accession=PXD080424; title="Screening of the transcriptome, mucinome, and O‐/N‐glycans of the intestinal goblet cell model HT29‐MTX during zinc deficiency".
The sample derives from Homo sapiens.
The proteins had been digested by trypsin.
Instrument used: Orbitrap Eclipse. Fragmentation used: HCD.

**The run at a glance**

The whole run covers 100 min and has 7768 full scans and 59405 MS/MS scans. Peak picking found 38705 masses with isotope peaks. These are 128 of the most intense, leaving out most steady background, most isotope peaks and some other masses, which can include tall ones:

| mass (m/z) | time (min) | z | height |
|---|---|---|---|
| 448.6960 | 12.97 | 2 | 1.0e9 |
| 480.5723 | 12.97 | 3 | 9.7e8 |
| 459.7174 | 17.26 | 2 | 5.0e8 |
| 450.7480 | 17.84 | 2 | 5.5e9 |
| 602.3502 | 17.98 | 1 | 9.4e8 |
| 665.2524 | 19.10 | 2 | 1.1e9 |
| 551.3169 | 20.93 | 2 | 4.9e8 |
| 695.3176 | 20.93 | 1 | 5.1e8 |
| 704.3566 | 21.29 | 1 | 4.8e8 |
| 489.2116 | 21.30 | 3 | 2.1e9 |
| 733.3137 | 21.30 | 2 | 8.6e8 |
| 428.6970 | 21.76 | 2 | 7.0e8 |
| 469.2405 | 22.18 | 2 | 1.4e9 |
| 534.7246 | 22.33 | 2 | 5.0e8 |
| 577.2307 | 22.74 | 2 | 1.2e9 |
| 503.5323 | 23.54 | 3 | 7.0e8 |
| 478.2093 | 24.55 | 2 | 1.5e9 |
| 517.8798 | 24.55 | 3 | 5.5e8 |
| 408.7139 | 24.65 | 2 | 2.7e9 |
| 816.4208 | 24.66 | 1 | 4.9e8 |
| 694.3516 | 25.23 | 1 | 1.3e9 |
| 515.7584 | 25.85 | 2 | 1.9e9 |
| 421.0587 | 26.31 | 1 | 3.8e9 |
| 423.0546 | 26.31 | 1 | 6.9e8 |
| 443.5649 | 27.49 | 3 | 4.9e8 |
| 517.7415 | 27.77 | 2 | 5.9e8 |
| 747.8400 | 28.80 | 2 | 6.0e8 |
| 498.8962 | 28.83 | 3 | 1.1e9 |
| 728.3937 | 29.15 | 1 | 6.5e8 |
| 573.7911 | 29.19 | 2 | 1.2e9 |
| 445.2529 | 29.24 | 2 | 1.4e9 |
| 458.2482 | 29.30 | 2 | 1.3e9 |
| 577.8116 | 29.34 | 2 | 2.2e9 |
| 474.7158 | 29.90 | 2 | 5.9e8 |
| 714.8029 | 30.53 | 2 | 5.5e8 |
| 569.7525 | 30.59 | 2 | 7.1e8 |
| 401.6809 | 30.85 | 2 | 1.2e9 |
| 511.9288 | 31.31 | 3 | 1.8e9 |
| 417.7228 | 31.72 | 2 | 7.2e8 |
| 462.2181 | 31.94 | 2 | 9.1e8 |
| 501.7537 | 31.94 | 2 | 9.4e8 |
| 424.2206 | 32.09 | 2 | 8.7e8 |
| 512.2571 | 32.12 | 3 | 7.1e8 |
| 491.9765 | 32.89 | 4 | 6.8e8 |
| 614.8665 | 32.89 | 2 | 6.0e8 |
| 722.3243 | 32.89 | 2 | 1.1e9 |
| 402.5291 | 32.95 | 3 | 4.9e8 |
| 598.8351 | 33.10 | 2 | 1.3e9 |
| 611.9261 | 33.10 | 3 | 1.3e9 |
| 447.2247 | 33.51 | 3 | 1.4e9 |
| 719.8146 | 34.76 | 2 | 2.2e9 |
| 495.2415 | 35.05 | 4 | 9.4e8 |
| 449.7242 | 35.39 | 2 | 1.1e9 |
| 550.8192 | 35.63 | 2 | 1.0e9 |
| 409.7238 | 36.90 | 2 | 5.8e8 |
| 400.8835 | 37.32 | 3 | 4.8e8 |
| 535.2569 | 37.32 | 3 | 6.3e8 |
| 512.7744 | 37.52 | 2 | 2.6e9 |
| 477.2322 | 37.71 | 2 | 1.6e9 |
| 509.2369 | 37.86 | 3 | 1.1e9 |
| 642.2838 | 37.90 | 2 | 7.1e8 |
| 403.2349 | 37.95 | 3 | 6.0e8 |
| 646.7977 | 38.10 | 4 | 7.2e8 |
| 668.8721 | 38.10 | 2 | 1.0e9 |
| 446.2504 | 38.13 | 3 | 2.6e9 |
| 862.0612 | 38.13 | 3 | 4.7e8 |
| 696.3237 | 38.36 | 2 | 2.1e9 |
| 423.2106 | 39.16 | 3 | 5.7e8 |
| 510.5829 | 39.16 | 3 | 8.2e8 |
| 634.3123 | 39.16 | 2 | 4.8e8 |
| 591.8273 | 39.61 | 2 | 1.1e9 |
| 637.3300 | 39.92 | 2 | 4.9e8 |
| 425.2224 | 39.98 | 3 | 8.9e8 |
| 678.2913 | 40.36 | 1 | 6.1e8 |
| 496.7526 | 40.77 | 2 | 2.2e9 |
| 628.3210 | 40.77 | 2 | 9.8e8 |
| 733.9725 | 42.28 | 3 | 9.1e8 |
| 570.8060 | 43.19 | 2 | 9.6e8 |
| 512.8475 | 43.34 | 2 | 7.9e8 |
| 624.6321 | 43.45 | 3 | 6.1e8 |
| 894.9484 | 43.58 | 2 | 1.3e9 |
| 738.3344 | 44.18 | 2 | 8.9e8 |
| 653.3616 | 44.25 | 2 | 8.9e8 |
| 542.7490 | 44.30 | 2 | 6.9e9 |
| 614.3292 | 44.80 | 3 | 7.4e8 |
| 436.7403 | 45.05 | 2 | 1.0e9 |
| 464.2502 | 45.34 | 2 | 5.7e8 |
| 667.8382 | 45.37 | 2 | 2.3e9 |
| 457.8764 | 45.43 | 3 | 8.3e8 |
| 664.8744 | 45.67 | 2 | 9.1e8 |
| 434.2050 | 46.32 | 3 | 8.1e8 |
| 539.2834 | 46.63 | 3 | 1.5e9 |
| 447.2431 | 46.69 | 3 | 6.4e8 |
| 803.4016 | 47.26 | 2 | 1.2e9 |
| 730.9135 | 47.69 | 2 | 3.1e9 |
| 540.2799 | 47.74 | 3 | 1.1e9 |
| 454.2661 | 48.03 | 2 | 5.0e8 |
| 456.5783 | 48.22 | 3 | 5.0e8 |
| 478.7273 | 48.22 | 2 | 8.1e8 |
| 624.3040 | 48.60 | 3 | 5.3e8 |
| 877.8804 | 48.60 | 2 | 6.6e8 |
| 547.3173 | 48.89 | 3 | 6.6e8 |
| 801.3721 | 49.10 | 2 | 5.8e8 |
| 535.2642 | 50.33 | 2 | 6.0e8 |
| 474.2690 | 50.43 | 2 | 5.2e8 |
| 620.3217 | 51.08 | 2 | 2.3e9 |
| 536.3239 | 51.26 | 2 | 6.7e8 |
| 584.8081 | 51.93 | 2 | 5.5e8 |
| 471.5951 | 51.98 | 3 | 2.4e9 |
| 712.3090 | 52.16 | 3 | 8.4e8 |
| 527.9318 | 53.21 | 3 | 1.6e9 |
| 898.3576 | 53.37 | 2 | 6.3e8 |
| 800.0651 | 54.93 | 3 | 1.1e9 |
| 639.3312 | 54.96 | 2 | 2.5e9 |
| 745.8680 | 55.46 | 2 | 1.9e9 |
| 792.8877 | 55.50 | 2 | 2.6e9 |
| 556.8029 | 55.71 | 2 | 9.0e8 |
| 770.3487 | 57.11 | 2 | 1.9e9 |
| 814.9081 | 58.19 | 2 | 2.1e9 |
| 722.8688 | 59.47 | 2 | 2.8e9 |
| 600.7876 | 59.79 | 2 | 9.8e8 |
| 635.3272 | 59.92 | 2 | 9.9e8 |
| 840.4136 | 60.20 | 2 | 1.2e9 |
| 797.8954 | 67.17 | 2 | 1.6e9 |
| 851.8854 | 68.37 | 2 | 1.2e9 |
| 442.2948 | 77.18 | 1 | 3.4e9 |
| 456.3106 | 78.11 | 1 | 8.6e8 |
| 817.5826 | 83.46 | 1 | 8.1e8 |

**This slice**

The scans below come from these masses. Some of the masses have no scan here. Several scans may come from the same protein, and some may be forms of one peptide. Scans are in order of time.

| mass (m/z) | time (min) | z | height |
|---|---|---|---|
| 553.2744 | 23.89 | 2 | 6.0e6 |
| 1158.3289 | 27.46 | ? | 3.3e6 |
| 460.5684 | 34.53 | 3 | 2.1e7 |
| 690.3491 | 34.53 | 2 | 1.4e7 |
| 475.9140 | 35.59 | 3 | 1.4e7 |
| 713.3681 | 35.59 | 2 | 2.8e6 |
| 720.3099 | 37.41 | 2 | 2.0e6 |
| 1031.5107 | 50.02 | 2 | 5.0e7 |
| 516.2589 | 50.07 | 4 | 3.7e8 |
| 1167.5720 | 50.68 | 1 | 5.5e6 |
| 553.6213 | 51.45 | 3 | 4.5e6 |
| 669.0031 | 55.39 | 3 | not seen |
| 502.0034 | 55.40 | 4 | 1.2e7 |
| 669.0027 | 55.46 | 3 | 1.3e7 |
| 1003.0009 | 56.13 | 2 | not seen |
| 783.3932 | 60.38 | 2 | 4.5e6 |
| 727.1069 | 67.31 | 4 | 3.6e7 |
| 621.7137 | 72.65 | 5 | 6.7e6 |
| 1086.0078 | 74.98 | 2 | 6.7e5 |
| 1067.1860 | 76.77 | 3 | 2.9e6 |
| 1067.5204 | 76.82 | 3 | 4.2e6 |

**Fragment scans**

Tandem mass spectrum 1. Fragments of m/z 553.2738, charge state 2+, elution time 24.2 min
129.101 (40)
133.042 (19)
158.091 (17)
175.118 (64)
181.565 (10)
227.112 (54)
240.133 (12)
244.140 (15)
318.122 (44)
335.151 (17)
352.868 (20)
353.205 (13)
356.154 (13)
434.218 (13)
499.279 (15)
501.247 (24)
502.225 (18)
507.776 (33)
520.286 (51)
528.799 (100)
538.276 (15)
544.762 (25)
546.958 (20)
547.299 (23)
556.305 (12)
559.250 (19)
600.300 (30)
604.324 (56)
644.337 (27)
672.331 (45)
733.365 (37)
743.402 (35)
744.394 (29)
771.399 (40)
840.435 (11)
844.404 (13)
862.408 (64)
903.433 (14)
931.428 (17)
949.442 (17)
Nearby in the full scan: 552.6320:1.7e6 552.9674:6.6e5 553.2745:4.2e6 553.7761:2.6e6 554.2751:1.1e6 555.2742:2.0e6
First choice: SREEGLVC[Carbamidomethyl]R, 0.99
Ion assignments:
129.101 (40) [unassigned]
133.042 (19) [imm(C(cam))]
158.091 (17) [y1-NH3]
175.118 (64) [y1]
181.565 (10) [unassigned]
227.112 (54) [b2-NH3]
240.133 (12) [unassigned]
244.140 (15) [b2]
318.122 (44) [y2-NH3]
335.151 (17) [y2]
352.868 (20) [unassigned]
353.205 (13) [unassigned]
356.154 (13) [b3-NH3]
434.218 (13) [y3]
499.279 (15) [unassigned]
501.247 (24) [y8-NH3 2+]
502.225 (18) [b4]
507.776 (33) [unassigned]
520.286 (51) [unassigned]
528.799 (100) [unassigned]
538.276 (15) [unassigned]
544.762 (25) [parent-NH3 2+]
546.958 (20) [unassigned]
547.299 (23) [y4]
556.305 (12) [unassigned]
559.250 (19) [b5]
600.300 (30) [unassigned]
604.324 (56) [y5]
644.337 (27) [a6]
672.331 (45) [b6]
733.365 (37) [y6]
743.402 (35) [a7]
744.394 (29) [unassigned]
771.399 (40) [b7]
840.435 (11) [unassigned]
844.404 (13) [y7-H2O]
862.408 (64) [y7]
903.433 (14) [a8]
931.428 (17) [b8]
949.442 (17) [unassigned]

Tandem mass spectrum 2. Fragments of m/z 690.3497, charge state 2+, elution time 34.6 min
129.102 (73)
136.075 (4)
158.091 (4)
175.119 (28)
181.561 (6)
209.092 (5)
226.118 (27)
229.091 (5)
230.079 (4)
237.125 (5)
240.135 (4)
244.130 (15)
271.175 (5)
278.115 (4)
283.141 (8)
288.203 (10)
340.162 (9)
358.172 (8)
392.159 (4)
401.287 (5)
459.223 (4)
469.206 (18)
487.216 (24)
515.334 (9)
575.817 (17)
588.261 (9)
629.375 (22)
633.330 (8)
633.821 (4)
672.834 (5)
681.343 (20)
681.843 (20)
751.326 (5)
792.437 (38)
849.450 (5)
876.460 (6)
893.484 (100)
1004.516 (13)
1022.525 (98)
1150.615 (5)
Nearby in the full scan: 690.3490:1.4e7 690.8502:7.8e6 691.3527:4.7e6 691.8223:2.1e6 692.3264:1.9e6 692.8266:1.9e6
First choice: GGDKETYNNIIR, 0.99
Ion assignments:
129.102 (73) [unassigned]
136.075 (4) [imm(Y)]
158.091 (4) [y1-NH3]
175.119 (28) [y1]
181.561 (6) [unassigned]
209.092 (5) [unassigned]
226.118 (27) [unassigned]
229.091 (5) [int(NN)]
230.079 (4) [b3]
237.125 (5) [unassigned]
240.135 (4) [unassigned]
244.130 (15) [int(DK)]
271.175 (5) [y2-NH3]
278.115 (4) [int(YN)]
283.141 (8) [unassigned]
288.203 (10) [y2]
340.162 (9) [b4-H2O]
358.172 (8) [b4]
392.159 (4) [int(YNN)]
401.287 (5) [y3]
459.223 (4) [a5]
469.206 (18) [b5-H2O]
487.216 (24) [b5]
515.334 (9) [y4]
575.817 (17) [y9 2+]
588.261 (9) [b6]
629.375 (22) [y5]
633.330 (8) [y10 2+]
633.821 (4) [unassigned]
672.834 (5) [unassigned]
681.343 (20) [parent-H2O 2+]
681.843 (20) [parent-NH3 2+]
751.326 (5) [b7]
792.437 (38) [y6]
849.450 (5) [unassigned]
876.460 (6) [y7-NH3]
893.484 (100) [y7]
1004.516 (13) [y8-H2O]
1022.525 (98) [y8]
1150.615 (5) [y9]

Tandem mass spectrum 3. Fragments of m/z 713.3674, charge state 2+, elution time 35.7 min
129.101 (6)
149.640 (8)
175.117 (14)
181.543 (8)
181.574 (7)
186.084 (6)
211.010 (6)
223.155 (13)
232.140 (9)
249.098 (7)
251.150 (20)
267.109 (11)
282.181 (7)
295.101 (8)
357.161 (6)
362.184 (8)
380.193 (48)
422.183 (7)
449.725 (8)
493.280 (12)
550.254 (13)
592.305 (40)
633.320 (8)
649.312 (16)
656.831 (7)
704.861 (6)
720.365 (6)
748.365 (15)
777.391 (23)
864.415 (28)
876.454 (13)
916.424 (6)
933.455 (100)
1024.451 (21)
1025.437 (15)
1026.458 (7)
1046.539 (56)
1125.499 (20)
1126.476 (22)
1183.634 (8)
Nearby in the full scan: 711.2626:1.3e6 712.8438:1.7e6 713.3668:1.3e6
First choice: IEHLGQVVQC[Carbamidomethyl]SR, 0.99
Ion assignments:
129.101 (6) [unassigned]
149.640 (8) [unassigned]
175.117 (14) [y1]
181.543 (8) [unassigned]
181.574 (7) [unassigned]
186.084 (6) [unassigned]
211.010 (6) [unassigned]
223.155 (13) [int(HL-CO)]
232.140 (9) [unassigned]
249.098 (7) [int(EH-H2O)]
251.150 (20) [int(HL)]
267.109 (11) [int(EH)]
282.181 (7) [unassigned]
295.101 (8) [unassigned]
357.161 (6) [unassigned]
362.184 (8) [b3-H2O]
380.193 (48) [b3]
422.183 (7) [y3]
449.725 (8) [unassigned]
493.280 (12) [b4]
550.254 (13) [unassigned]
592.305 (40) [y10 2+]
633.320 (8) [unassigned]
649.312 (16) [y5]
656.831 (7) [y11 2+]
704.861 (6) [parent-NH3 2+]
720.365 (6) [unassigned]
748.365 (15) [y6]
777.391 (23) [unassigned]
864.415 (28) [unassigned]
876.454 (13) [unassigned]
916.424 (6) [y8-NH3]
933.455 (100) [y8]
1024.451 (21) [unassigned]
1025.437 (15) [unassigned]
1026.458 (7) [unassigned]
1046.539 (56) [y9]
1125.499 (20) [unassigned]
1126.476 (22) [unassigned]
1183.634 (8) [unassigned]

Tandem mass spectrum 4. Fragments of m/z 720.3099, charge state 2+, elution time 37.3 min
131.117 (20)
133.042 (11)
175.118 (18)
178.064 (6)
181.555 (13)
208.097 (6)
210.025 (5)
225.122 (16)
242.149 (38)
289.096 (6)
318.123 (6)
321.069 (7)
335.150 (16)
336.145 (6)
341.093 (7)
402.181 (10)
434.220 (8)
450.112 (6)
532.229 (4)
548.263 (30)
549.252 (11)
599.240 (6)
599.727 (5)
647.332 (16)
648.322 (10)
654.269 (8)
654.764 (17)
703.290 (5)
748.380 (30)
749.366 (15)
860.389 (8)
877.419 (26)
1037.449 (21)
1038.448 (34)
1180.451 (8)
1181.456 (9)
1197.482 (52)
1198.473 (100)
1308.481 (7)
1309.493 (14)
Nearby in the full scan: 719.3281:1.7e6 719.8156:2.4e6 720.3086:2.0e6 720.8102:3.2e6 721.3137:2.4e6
First choice: IQC[Carbamidomethyl]C[Carbamidomethyl]ETVNVC[Carbamidomethyl]R isolated at M+1, 0.70 or IQC[Carbamidomethyl]C[Carbamidomethyl]ETVN[Deamidated]VC[Carbamidomethyl]R, 0.10 or anything else, 0.20
Ion assignments for the first candidate:
131.117 (20) [unassigned]
133.042 (11) [imm(C(cam))]
175.118 (18) [y1]
178.064 (6) [unassigned]
181.555 (13) [unassigned]
208.097 (6) [unassigned]
210.025 (5) [unassigned]
225.122 (16) [b2-NH3]
242.149 (38) [b2]
289.096 (6) [int(QC[Carbamidomethyl])]
318.123 (6) [y2-NH3]
321.069 (7) [int(C[Carbamidomethyl]C[Carbamidomethyl])]
335.150 (16) [y2]
336.145 (6) [unassigned]
341.093 (7) [unassigned]
402.181 (10) [b3]
434.220 (8) [y3]
450.112 (6) [int(C[Carbamidomethyl]C[Carbamidomethyl]E)]
532.229 (4) [unassigned]
548.263 (30) [y4]
549.252 (11) [unassigned]
599.240 (6) [y9 2+]
599.727 (5) [unassigned]
647.332 (16) [y5]
648.322 (10) [unassigned]
654.269 (8) [y10-H2O 2+]
654.764 (17) [y10-NH3 2+]
703.290 (5) [unassigned]
748.380 (30) [y6]
749.366 (15) [unassigned]
860.389 (8) [y7-NH3]
877.419 (26) [y7]
1037.449 (21) [y8]
1038.448 (34) [y8 iso1]
1180.451 (8) [y9-NH3]
1181.456 (9) [y9-NH3 iso1]
1197.482 (52) [y9]
1198.473 (100) [unassigned]
1308.481 (7) [unassigned]
1309.493 (14) [unassigned]

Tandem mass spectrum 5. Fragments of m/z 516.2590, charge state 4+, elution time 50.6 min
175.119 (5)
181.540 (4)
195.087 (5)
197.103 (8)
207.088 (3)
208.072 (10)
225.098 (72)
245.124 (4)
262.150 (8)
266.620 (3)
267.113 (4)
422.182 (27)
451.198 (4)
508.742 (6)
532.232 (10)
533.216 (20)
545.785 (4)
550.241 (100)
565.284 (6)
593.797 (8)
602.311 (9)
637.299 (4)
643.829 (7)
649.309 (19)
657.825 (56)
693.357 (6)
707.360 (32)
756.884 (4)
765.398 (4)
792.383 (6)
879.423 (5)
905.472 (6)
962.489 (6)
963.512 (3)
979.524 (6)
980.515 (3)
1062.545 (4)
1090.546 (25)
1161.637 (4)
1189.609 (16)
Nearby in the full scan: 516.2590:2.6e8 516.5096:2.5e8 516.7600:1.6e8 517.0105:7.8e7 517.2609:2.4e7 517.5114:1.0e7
Against scan 3, the neutral mass is about 636.29 Da heavier. Shared peaks include that scan's y1, y3 and y5.
First choice: SHPEVSIEHLGQVVQC[Carbamidomethyl]SR, 0.99
Ion assignments:
175.119 (5) [y1]
181.540 (4) [unassigned]
195.087 (5) [unassigned]
197.103 (8) [a2]
207.088 (3) [b2-H2O]
208.072 (10) [unassigned]
225.098 (72) [b2]
245.124 (4) [y2-NH3]
262.150 (8) [y2]
266.620 (3) [y4-H2O 2+]
267.113 (4) [y4-NH3 2+]
422.182 (27) [y3]
451.198 (4) [b4]
508.742 (6) [b9 2+]
532.232 (10) [y4-H2O]
533.216 (20) [y4-NH3]
545.785 (4) [unassigned]
550.241 (100) [y4]
565.284 (6) [b10 2+]
593.797 (8) [b11 2+]
602.311 (9) [unassigned]
637.299 (4) [b6]
643.829 (7) [unassigned]
649.309 (19) [y5]
657.825 (56) [b12 2+]
693.357 (6) [unassigned]
707.360 (32) [b13 2+]
756.884 (4) [unassigned]
765.398 (4) [unassigned]
792.383 (6) [unassigned]
879.423 (5) [b8]
905.472 (6) [unassigned]
962.489 (6) [unassigned]
963.512 (3) [unassigned]
979.524 (6) [unassigned]
980.515 (3) [unassigned]
1062.545 (4) [unassigned]
1090.546 (25) [unassigned]
1161.637 (4) [unassigned]
1189.609 (16) [unassigned]

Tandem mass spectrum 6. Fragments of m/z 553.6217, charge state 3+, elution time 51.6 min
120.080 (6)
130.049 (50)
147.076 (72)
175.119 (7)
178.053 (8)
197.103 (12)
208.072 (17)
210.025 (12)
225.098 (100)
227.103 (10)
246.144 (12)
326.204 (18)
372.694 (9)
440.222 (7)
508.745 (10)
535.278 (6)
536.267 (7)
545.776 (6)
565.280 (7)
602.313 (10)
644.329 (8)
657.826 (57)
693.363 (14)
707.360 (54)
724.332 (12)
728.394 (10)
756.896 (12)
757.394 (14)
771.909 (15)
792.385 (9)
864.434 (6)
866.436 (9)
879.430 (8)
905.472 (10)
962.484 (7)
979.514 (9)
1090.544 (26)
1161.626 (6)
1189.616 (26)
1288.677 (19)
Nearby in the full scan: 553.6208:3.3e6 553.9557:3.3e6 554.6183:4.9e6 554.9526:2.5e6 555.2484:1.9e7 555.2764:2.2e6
Compared with scan 5, this peptide measures about 403.16 Da lighter. Shared peaks include scan 5's b2, b8, b9 2+, b10 2+, b12 2+ and b13 2+. Moved by the same mass: that scan's y4 to 147.08 (y1 here), y5 to 246.14 (y2 here).
First choice: SHPEVSIEHLGQVVQ, 0.99
Ion assignments:
120.080 (6) [unassigned]
130.049 (50) [y1-NH3]
147.076 (72) [y1]
175.119 (7) [unassigned]
178.053 (8) [unassigned]
197.103 (12) [a2]
208.072 (17) [unassigned]
210.025 (12) [unassigned]
225.098 (100) [b2]
227.103 (10) [int(PE)]
246.144 (12) [y2]
326.204 (18) [unassigned]
372.694 (9) [unassigned]
440.222 (7) [b8 2+]
508.745 (10) [b9 2+]
535.278 (6) [unassigned]
536.267 (7) [unassigned]
545.776 (6) [unassigned]
565.280 (7) [b10 2+]
602.313 (10) [unassigned]
644.329 (8) [unassigned]
657.826 (57) [b12 2+]
693.363 (14) [unassigned]
707.360 (54) [b13 2+]
724.332 (12) [unassigned]
728.394 (10) [unassigned]
756.896 (12) [b14 2+]
757.394 (14) [b14 2+ iso1]
771.909 (15) [unassigned]
792.385 (9) [unassigned]
864.434 (6) [unassigned]
866.436 (9) [unassigned]
879.430 (8) [b8]
905.472 (10) [unassigned]
962.484 (7) [unassigned]
979.514 (9) [unassigned]
1090.544 (26) [unassigned]
1161.626 (6) [unassigned]
1189.616 (26) [unassigned]
1288.677 (19) [unassigned]

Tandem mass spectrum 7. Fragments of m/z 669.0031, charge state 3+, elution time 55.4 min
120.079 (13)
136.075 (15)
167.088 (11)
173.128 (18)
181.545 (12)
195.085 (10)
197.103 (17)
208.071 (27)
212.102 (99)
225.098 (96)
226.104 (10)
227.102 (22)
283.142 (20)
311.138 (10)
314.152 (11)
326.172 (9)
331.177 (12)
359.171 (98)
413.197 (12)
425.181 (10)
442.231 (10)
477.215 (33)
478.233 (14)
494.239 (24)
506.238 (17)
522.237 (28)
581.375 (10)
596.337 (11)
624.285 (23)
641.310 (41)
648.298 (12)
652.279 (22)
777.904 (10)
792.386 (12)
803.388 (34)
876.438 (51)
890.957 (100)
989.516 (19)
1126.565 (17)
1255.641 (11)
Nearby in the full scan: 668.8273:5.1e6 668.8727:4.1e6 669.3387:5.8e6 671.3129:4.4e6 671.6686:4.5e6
First choice: SHPEVSIEHLGQVVQCSR, 0.90
Ion assignments:
120.079 (13) [unassigned]
136.075 (15) [unassigned]
167.088 (11) [unassigned]
173.128 (18) [unassigned]
181.545 (12) [unassigned]
195.085 (10) [unassigned]
197.103 (17) [a2]
208.071 (27) [unassigned]
212.102 (99) [unassigned]
225.098 (96) [b2]
226.104 (10) [b4 2+]
227.102 (22) [unassigned]
283.142 (20) [unassigned]
311.138 (10) [unassigned]
314.152 (11) [unassigned]
326.172 (9) [int(PEV)]
331.177 (12) [unassigned]
359.171 (98) [unassigned]
413.197 (12) [unassigned]
425.181 (10) [unassigned]
442.231 (10) [unassigned]
477.215 (33) [unassigned]
478.233 (14) [unassigned]
494.239 (24) [unassigned]
506.238 (17) [unassigned]
522.237 (28) [unassigned]
581.375 (10) [unassigned]
596.337 (11) [unassigned]
624.285 (23) [unassigned]
641.310 (41) [unassigned]
648.298 (12) [unassigned]
652.279 (22) [unassigned]
777.904 (10) [y14 2+]
792.386 (12) [unassigned]
803.388 (34) [unassigned]
876.438 (51) [y8]
890.957 (100) [y16 2+]
989.516 (19) [y9]
1126.565 (17) [y10]
1255.641 (11) [y11]

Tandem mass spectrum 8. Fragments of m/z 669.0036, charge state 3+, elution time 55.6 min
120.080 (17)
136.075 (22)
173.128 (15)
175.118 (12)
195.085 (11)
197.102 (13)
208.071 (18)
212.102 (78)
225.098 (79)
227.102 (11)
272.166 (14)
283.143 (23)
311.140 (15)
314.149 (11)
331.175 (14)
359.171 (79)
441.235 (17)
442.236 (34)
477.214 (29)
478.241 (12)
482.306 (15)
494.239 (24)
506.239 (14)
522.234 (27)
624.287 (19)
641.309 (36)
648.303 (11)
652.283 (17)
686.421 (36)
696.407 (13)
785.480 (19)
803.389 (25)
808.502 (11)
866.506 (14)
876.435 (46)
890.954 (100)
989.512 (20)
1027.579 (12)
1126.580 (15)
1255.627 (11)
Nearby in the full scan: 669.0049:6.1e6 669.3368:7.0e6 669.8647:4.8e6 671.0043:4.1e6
Same precursor as scan 7 and at about the same time. The peaks in common include that scan's b2, y8, y9, y10, y11 and y16 2+.
First choice: SHPEVSIEHLGQVVQCSR, 0.90
Ion assignments:
120.080 (17) [unassigned]
136.075 (22) [unassigned]
173.128 (15) [unassigned]
175.118 (12) [y1]
195.085 (11) [unassigned]
197.102 (13) [a2]
208.071 (18) [unassigned]
212.102 (78) [unassigned]
225.098 (79) [b2]
227.102 (11) [unassigned]
272.166 (14) [unassigned]
283.143 (23) [unassigned]
311.140 (15) [unassigned]
314.149 (11) [unassigned]
331.175 (14) [unassigned]
359.171 (79) [unassigned]
441.235 (17) [unassigned]
442.236 (34) [unassigned]
477.214 (29) [unassigned]
478.241 (12) [unassigned]
482.306 (15) [unassigned]
494.239 (24) [unassigned]
506.239 (14) [unassigned]
522.234 (27) [unassigned]
624.287 (19) [unassigned]
641.309 (36) [unassigned]
648.303 (11) [unassigned]
652.283 (17) [unassigned]
686.421 (36) [unassigned]
696.407 (13) [unassigned]
785.480 (19) [unassigned]
803.389 (25) [unassigned]
808.502 (11) [unassigned]
866.506 (14) [unassigned]
876.435 (46) [y8]
890.954 (100) [y16 2+]
989.512 (20) [y9]
1027.579 (12) [unassigned]
1126.580 (15) [y10]
1255.627 (11) [y11]

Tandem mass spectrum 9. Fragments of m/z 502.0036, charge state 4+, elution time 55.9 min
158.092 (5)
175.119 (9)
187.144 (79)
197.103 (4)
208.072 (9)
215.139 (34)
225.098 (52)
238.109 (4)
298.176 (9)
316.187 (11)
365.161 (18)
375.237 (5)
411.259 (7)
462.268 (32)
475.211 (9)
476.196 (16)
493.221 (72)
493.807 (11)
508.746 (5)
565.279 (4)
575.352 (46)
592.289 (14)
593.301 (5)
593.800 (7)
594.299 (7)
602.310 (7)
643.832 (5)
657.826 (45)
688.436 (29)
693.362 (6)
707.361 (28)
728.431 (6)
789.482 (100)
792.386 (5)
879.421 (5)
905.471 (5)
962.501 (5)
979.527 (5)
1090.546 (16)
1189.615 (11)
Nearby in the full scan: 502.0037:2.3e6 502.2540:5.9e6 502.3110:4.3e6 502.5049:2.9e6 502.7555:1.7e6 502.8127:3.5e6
Compared with scan 5, the neutral mass is about 57.02 Da lighter. The peaks in common include scan 5's b2, b8, b9 2+, b10 2+, b11 2+, b12 2+, b13 2+ and y1. Moved by the same mass: scan 5's y3 to 365.16, y4 to 493.22, y5 to 592.29.
First choice: SHPEVSIEHLGQVVQCSR, 0.99
Ion assignments:
158.092 (5) [y1-NH3]
175.119 (9) [y1]
187.144 (79) [unassigned]
197.103 (4) [a2]
208.072 (9) [unassigned]
215.139 (34) [unassigned]
225.098 (52) [b2]
238.109 (4) [y4-H2O 2+]
298.176 (9) [unassigned]
316.187 (11) [unassigned]
365.161 (18) [y3]
375.237 (5) [unassigned]
411.259 (7) [unassigned]
462.268 (32) [unassigned]
475.211 (9) [y4-H2O]
476.196 (16) [y4-NH3]
493.221 (72) [y4]
493.807 (11) [unassigned]
508.746 (5) [b9 2+]
565.279 (4) [b10 2+]
575.352 (46) [unassigned]
592.289 (14) [y5]
593.301 (5) [unassigned]
593.800 (7) [b11 2+]
594.299 (7) [y16 3+]
602.310 (7) [unassigned]
643.832 (5) [unassigned]
657.826 (45) [b12 2+]
688.436 (29) [unassigned]
693.362 (6) [unassigned]
707.361 (28) [b13 2+]
728.431 (6) [unassigned]
789.482 (100) [unassigned]
792.386 (5) [unassigned]
879.421 (5) [b8]
905.471 (5) [unassigned]
962.501 (5) [unassigned]
979.527 (5) [unassigned]
1090.546 (16) [unassigned]
1189.615 (11) [unassigned]

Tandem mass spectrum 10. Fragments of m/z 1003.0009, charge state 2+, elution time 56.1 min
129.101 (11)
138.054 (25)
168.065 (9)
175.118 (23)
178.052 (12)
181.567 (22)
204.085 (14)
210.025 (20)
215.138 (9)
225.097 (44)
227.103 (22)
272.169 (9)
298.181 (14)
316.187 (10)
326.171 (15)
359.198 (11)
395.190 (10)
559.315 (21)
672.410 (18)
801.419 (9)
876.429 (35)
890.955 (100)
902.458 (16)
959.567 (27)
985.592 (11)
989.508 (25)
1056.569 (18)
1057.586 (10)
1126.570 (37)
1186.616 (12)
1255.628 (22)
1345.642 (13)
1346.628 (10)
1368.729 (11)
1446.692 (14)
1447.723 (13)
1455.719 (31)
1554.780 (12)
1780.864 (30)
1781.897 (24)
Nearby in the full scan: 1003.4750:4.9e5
Same neutral mass as scan 7, in a different charge state. Shared peaks include scan 7's b2, y8, y9, y10, y11 and y16 2+.
First choice: SHPEVSIEHLGQVVQCSR, 0.99
Ion assignments:
129.101 (11) [unassigned]
138.054 (25) [unassigned]
168.065 (9) [unassigned]
175.118 (23) [y1]
178.052 (12) [unassigned]
181.567 (22) [unassigned]
204.085 (14) [unassigned]
210.025 (20) [unassigned]
215.138 (9) [unassigned]
225.097 (44) [b2]
227.103 (22) [int(PE)]
272.169 (9) [unassigned]
298.181 (14) [unassigned]
316.187 (10) [unassigned]
326.171 (15) [int(PEV)]
359.198 (11) [unassigned]
395.190 (10) [unassigned]
559.315 (21) [unassigned]
672.410 (18) [unassigned]
801.419 (9) [y7-H2O]
876.429 (35) [y8]
890.955 (100) [y16 2+]
902.458 (16) [unassigned]
959.567 (27) [unassigned]
985.592 (11) [unassigned]
989.508 (25) [y9]
1056.569 (18) [unassigned]
1057.586 (10) [unassigned]
1126.570 (37) [y10]
1186.616 (12) [unassigned]
1255.628 (22) [y11]
1345.642 (13) [unassigned]
1346.628 (10) [unassigned]
1368.729 (11) [y12]
1446.692 (14) [unassigned]
1447.723 (13) [unassigned]
1455.719 (31) [y13]
1554.780 (12) [y14]
1780.864 (30) [y16]
1781.897 (24) [unassigned]

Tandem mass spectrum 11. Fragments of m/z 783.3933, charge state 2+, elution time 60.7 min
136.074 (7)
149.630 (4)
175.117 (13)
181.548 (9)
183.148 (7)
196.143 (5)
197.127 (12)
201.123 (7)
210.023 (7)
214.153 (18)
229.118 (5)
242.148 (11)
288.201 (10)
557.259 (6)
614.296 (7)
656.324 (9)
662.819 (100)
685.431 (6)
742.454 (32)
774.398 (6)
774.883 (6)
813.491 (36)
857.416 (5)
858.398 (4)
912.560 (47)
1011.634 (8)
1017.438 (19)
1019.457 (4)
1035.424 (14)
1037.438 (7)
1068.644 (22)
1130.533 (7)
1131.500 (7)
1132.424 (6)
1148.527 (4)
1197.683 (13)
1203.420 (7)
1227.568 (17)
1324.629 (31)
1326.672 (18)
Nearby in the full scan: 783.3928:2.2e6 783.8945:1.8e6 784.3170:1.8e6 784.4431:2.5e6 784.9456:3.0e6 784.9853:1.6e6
First choice: QLPPIC[Carbamidomethyl]YNYEIR, 0.99
Ion assignments:
136.074 (7) [imm(Y)]
149.630 (4) [unassigned]
175.117 (13) [y1]
181.548 (9) [unassigned]
183.148 (7) [unassigned]
196.143 (5) [unassigned]
197.127 (12) [unassigned]
201.123 (7) [unassigned]
210.023 (7) [unassigned]
214.153 (18) [a2]
229.118 (5) [unassigned]
242.148 (11) [b2]
288.201 (10) [y2]
557.259 (6) [y8-NH3 2+]
614.296 (7) [y9 2+]
656.324 (9) [unassigned]
662.819 (100) [y10 2+]
685.431 (6) [unassigned]
742.454 (32) [unassigned]
774.398 (6) [unassigned]
774.883 (6) [parent-NH3 2+]
813.491 (36) [unassigned]
857.416 (5) [y6]
858.398 (4) [unassigned]
912.560 (47) [unassigned]
1011.634 (8) [unassigned]
1017.438 (19) [y7]
1019.457 (4) [unassigned]
1035.424 (14) [unassigned]
1037.438 (7) [unassigned]
1068.644 (22) [unassigned]
1130.533 (7) [y8]
1131.500 (7) [unassigned]
1132.424 (6) [unassigned]
1148.527 (4) [unassigned]
1197.683 (13) [unassigned]
1203.420 (7) [unassigned]
1227.568 (17) [y9]
1324.629 (31) [y10]
1326.672 (18) [unassigned]

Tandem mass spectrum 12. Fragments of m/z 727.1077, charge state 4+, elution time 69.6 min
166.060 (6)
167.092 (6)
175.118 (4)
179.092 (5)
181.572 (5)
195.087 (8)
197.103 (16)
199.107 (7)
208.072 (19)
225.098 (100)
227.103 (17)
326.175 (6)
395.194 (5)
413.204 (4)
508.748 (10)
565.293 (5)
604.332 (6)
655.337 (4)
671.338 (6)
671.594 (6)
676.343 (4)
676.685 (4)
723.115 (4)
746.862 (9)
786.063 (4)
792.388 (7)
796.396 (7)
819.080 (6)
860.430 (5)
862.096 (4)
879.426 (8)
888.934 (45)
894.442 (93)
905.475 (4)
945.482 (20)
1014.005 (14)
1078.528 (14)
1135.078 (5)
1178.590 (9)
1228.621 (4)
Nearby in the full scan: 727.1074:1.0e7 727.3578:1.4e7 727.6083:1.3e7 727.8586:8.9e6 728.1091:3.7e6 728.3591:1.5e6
Compared with scan 5, this peptide measures about 843.39 Da heavier. The peaks in common include that scan's b2, b8, b9 2+, b10 2+ and y1.
First choice: SHPEVSIEHLGQVVQC[Carbamidomethyl]SREEGLVC[Carbamidomethyl]R, 0.99
Ion assignments:
166.060 (6) [unassigned]
167.092 (6) [unassigned]
175.118 (4) [y1]
179.092 (5) [unassigned]
181.572 (5) [unassigned]
195.087 (8) [unassigned]
197.103 (16) [a2]
199.107 (7) [unassigned]
208.072 (19) [unassigned]
225.098 (100) [b2]
227.103 (17) [int(PE)]
326.175 (6) [int(PEV)]
395.194 (5) [unassigned]
413.204 (4) [int(PEVS)]
508.748 (10) [b9 2+]
565.293 (5) [b10 2+]
604.332 (6) [y5]
655.337 (4) [int(PEVSIE)]
671.338 (6) [unassigned]
671.594 (6) [unassigned]
676.343 (4) [y17 3+]
676.685 (4) [unassigned]
723.115 (4) [unassigned]
746.862 (9) [y12 2+]
786.063 (4) [y20 3+]
792.388 (7) [unassigned]
796.396 (7) [y13 2+]
819.080 (6) [y21 3+]
860.430 (5) [y14 2+]
862.096 (4) [y22 3+]
879.426 (8) [b8]
888.934 (45) [y15 2+]
894.442 (93) [y23 3+]
905.475 (4) [unassigned]
945.482 (20) [y16 2+]
1014.005 (14) [y17 2+]
1078.528 (14) [y18 2+]
1135.078 (5) [y19 2+]
1178.590 (9) [y20 2+]
1228.621 (4) [unassigned]

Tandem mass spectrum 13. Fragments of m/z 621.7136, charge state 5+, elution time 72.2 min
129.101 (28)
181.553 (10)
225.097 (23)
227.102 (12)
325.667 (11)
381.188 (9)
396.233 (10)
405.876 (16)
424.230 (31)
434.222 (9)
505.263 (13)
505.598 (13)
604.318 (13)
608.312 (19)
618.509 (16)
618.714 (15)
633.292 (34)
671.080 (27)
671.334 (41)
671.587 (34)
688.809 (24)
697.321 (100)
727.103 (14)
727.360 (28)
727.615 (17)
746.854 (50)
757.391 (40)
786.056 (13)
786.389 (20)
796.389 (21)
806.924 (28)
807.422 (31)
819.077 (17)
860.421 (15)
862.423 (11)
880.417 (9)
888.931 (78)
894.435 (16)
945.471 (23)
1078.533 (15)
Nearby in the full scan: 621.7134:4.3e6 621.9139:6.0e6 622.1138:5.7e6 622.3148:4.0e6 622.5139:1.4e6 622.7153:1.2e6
Compared with scan 12, the neutral mass is about 199.13 Da heavier. The peaks in common include that scan's y12 2+, y13 2+, y14 2+, y15 2+, y16 2+, y20 3+, y21 3+ and y23 3+. Shifted by that mass, divided by the ion's charge: that scan's b2 to 424.23 (b4 here), b9 2+ to 608.31 (b11 2+ here).
First choice: AKSHPEVSIEHLGQVVQC[Carbamidomethyl]SREEGLVC[Carbamidomethyl]R, 0.99
Ion assignments:
129.101 (28) [unassigned]
181.553 (10) [unassigned]
225.097 (23) [int(SH)]
227.102 (12) [int(PE)]
325.667 (11) [b6 2+]
381.188 (9) [unassigned]
396.233 (10) [a4]
405.876 (16) [b11 3+]
424.230 (31) [b4]
434.222 (9) [y3]
505.263 (13) [b14 3+]
505.598 (13) [b14 3+ iso1]
604.318 (13) [y5]
608.312 (19) [b11 2+]
618.509 (16) [unassigned]
618.714 (15) [unassigned]
633.292 (34) [y10 2+]
671.080 (27) [unassigned]
671.334 (41) [unassigned]
671.587 (34) [unassigned]
688.809 (24) [y11-NH3 2+]
697.321 (100) [y11 2+]
727.103 (14) [unassigned]
727.360 (28) [unassigned]
727.615 (17) [unassigned]
746.854 (50) [y12 2+]
757.391 (40) [b14 2+]
786.056 (13) [y20 3+]
786.389 (20) [y20 3+ iso1]
796.389 (21) [y13 2+]
806.924 (28) [b15 2+]
807.422 (31) [b15 2+ iso1]
819.077 (17) [y21 3+]
860.421 (15) [y14 2+]
862.423 (11) [y7]
880.417 (9) [y15-NH3 2+]
888.931 (78) [y15 2+]
894.435 (16) [y23 3+]
945.471 (23) [y16 2+]
1078.533 (15) [unassigned]

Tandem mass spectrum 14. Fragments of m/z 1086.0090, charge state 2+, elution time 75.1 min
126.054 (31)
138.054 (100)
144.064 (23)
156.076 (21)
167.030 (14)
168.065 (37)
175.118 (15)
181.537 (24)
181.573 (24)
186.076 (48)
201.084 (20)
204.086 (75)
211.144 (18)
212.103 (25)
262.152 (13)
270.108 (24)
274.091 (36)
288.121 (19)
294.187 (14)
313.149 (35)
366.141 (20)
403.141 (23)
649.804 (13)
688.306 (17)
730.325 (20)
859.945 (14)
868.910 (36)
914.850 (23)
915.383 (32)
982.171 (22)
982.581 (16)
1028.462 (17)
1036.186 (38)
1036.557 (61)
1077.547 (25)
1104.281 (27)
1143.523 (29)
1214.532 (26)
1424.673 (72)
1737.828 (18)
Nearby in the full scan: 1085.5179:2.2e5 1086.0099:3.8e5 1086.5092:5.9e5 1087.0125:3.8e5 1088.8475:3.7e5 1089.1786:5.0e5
First choice: AESFPNTPLADLGQDVIC[Carbamidomethyl]SH, 0.99
Ion assignments:
126.054 (31) [unassigned]
138.054 (100) [unassigned]
144.064 (23) [unassigned]
156.076 (21) [y1]
167.030 (14) [unassigned]
168.065 (37) [unassigned]
175.118 (15) [unassigned]
181.537 (24) [unassigned]
181.573 (24) [unassigned]
186.076 (48) [unassigned]
201.084 (20) [b2]
204.086 (75) [unassigned]
211.144 (18) [unassigned]
212.103 (25) [unassigned]
262.152 (13) [unassigned]
270.108 (24) [b3-H2O]
274.091 (36) [unassigned]
288.121 (19) [b3]
294.187 (14) [unassigned]
313.149 (35) [int(PNT)]
366.141 (20) [unassigned]
403.141 (23) [y3]
649.804 (13) [unassigned]
688.306 (17) [unassigned]
730.325 (20) [y6]
859.945 (14) [unassigned]
868.910 (36) [y16 2+]
914.850 (23) [unassigned]
915.383 (32) [y8]
982.171 (22) [unassigned]
982.581 (16) [unassigned]
1028.462 (17) [y9]
1036.186 (38) [unassigned]
1036.557 (61) [unassigned]
1077.547 (25) [unassigned]
1104.281 (27) [unassigned]
1143.523 (29) [b11]
1214.532 (26) [y11]
1424.673 (72) [y13]
1737.828 (18) [unassigned]

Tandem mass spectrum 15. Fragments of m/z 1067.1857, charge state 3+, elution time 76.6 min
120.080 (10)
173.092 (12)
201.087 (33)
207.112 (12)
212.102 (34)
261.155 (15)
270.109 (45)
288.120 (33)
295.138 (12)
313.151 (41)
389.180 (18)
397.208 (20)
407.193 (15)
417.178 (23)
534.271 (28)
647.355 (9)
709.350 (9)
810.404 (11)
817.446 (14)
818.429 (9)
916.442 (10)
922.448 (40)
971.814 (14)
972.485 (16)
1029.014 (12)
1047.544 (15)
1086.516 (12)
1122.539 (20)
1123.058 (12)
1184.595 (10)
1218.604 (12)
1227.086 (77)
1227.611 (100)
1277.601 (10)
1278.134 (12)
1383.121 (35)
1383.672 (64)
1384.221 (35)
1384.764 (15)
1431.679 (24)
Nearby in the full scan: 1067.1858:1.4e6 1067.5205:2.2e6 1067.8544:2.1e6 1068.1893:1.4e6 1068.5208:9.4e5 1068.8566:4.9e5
Compared with scan 14, the neutral mass is about 1028.53 Da heavier. Recurring here: scan 14's b2 and b3. Shifted by that mass: that scan's y1 to 1184.60 (y10 here), y3 to 1431.68 (y12 here).
First choice: AESFPNTPLADLGQDVIC[Carbamidomethyl]SHTEGLIC[Carbamidomethyl]LNK, 0.90
Ion assignments:
120.080 (10) [imm(F)]
173.092 (12) [a2]
201.087 (33) [b2]
207.112 (12) [unassigned]
212.102 (34) [unassigned]
261.155 (15) [y2]
270.109 (45) [b3-H2O]
288.120 (33) [b3]
295.138 (12) [int(PNT-H2O)]
313.151 (41) [int(PNT)]
389.180 (18) [unassigned]
397.208 (20) [int(PLAD)]
407.193 (15) [unassigned]
417.178 (23) [b4-H2O]
534.271 (28) [y4]
647.355 (9) [y5]
709.350 (9) [unassigned]
810.404 (11) [unassigned]
817.446 (14) [y7]
818.429 (9) [unassigned]
916.442 (10) [unassigned]
922.448 (40) [unassigned]
971.814 (14) [unassigned]
972.485 (16) [y17 2+]
1029.014 (12) [y18 2+]
1047.544 (15) [y9]
1086.516 (12) [y19 2+]
1122.539 (20) [unassigned]
1123.058 (12) [unassigned]
1184.595 (10) [y10]
1218.604 (12) [y22-NH3 2+]
1227.086 (77) [unassigned]
1227.611 (100) [unassigned]
1277.601 (10) [unassigned]
1278.134 (12) [unassigned]
1383.121 (35) [unassigned]
1383.672 (64) [unassigned]
1384.221 (35) [unassigned]
1384.764 (15) [unassigned]
1431.679 (24) [y12]

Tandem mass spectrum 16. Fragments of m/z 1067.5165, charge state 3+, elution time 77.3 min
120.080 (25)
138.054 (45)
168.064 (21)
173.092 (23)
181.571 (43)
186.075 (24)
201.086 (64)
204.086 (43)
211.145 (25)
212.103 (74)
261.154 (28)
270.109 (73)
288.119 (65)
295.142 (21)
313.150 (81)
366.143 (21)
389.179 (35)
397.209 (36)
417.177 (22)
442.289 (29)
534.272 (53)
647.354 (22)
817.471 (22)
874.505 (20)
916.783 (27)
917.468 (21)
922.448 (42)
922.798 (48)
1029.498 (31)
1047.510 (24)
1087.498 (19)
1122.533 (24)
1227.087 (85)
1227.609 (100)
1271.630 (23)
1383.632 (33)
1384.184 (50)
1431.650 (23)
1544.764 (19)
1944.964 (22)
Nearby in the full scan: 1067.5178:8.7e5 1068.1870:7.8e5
Against scan 15, this peptide measures about 0.99 Da heavier. Shared peaks include scan 15's b2, b3, y2, y4, y5 and y12. Moved by the same mass, divided by the ion's charge: scan 15's y18 2+ to 1029.50.
First choice: AESFPNTPLADLGQ[Deamidated]DVIC[Carbamidomethyl]SHTEGLIC[Carbamidomethyl]LNK, 0.80 or anything else, 0.20
Ion assignments:
120.080 (25) [imm(F)]
138.054 (45) [unassigned]
168.064 (21) [unassigned]
173.092 (23) [a2]
181.571 (43) [unassigned]
186.075 (24) [unassigned]
201.086 (64) [b2]
204.086 (43) [unassigned]
211.145 (25) [int(PL)]
212.103 (74) [int(PN)]
261.154 (28) [y2]
270.109 (73) [b3-H2O]
288.119 (65) [b3]
295.142 (21) [int(PNT-H2O)]
313.150 (81) [int(PNT)]
366.143 (21) [unassigned]
389.179 (35) [unassigned]
397.209 (36) [int(PLAD)]
417.177 (22) [b4-H2O]
442.289 (29) [unassigned]
534.272 (53) [y4]
647.354 (22) [y5]
817.471 (22) [y7]
874.505 (20) [unassigned]
916.783 (27) [unassigned]
917.468 (21) [unassigned]
922.448 (42) [unassigned]
922.798 (48) [unassigned]
1029.498 (31) [y18 2+]
1047.510 (24) [unassigned]
1087.498 (19) [unassigned]
1122.533 (24) [y20 2+]
1227.087 (85) [unassigned]
1227.609 (100) [y22 2+]
1271.630 (23) [y11]
1383.632 (33) [unassigned]
1384.184 (50) [unassigned]
1431.650 (23) [y12]
1544.764 (19) [y13]
1944.964 (22) [unassigned]

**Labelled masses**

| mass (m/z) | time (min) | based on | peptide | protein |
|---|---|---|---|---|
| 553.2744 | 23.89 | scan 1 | SREEGLVC[Carbamidomethyl]R | MUC5AC |
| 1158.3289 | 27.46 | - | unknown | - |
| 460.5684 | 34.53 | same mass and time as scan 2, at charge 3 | GGDKETYNNIIR | MUC5AC |
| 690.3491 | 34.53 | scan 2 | GGDKETYNNIIR | MUC5AC |
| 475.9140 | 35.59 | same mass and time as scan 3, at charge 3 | IEHLGQVVQC[Carbamidomethyl]SR | MUC5AC |
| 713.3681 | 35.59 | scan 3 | IEHLGQVVQC[Carbamidomethyl]SR | MUC5AC |
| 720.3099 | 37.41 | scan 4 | IQC[Carbamidomethyl]C[Carbamidomethyl]ETVNVC[Carbamidomethyl]R isolated at M+1 (uncertain) | MUC5AC |
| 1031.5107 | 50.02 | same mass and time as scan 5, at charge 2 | SHPEVSIEHLGQVVQC[Carbamidomethyl]SR | MUC5AC |
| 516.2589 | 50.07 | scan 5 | SHPEVSIEHLGQVVQC[Carbamidomethyl]SR | MUC5AC |
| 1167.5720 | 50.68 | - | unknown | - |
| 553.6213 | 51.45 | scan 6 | SHPEVSIEHLGQVVQ | MUC5AC |
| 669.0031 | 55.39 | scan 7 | SHPEVSIEHLGQVVQCSR | MUC5AC |
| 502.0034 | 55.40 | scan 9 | SHPEVSIEHLGQVVQCSR | MUC5AC |
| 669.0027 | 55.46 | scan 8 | SHPEVSIEHLGQVVQCSR | MUC5AC |
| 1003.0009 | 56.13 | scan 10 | SHPEVSIEHLGQVVQCSR | MUC5AC |
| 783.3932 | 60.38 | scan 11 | QLPPIC[Carbamidomethyl]YNYEIR | MUC5AC |
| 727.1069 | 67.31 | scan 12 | SHPEVSIEHLGQVVQC[Carbamidomethyl]SREEGLVC[Carbamidomethyl]R | MUC5AC |
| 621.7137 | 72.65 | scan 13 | AKSHPEVSIEHLGQVVQC[Carbamidomethyl]SREEGLVC[Carbamidomethyl]R | MUC5AC |
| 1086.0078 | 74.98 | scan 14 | AESFPNTPLADLGQDVIC[Carbamidomethyl]SH | MUC5AC |
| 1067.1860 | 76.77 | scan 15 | AESFPNTPLADLGQDVIC[Carbamidomethyl]SHTEGLIC[Carbamidomethyl]LNK | MUC5AC |
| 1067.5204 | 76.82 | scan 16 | AESFPNTPLADLGQ[Deamidated]DVIC[Carbamidomethyl]SHTEGLIC[Carbamidomethyl]LNK (uncertain) | MUC5AC, if the peptide is right |

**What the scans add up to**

- Scans 1, 2, 3, 4, 5, 6, 7, 8, 9, 10, 11, 12, 13, 14 and 15: 11 peptides of Mucin-5AC (MUC5AC, P98088). These scans cover residues 1626-1654, 1656-1678, 1764-1775 and 1794-1820 of its 5654 residues. Scan 16 may belong here too.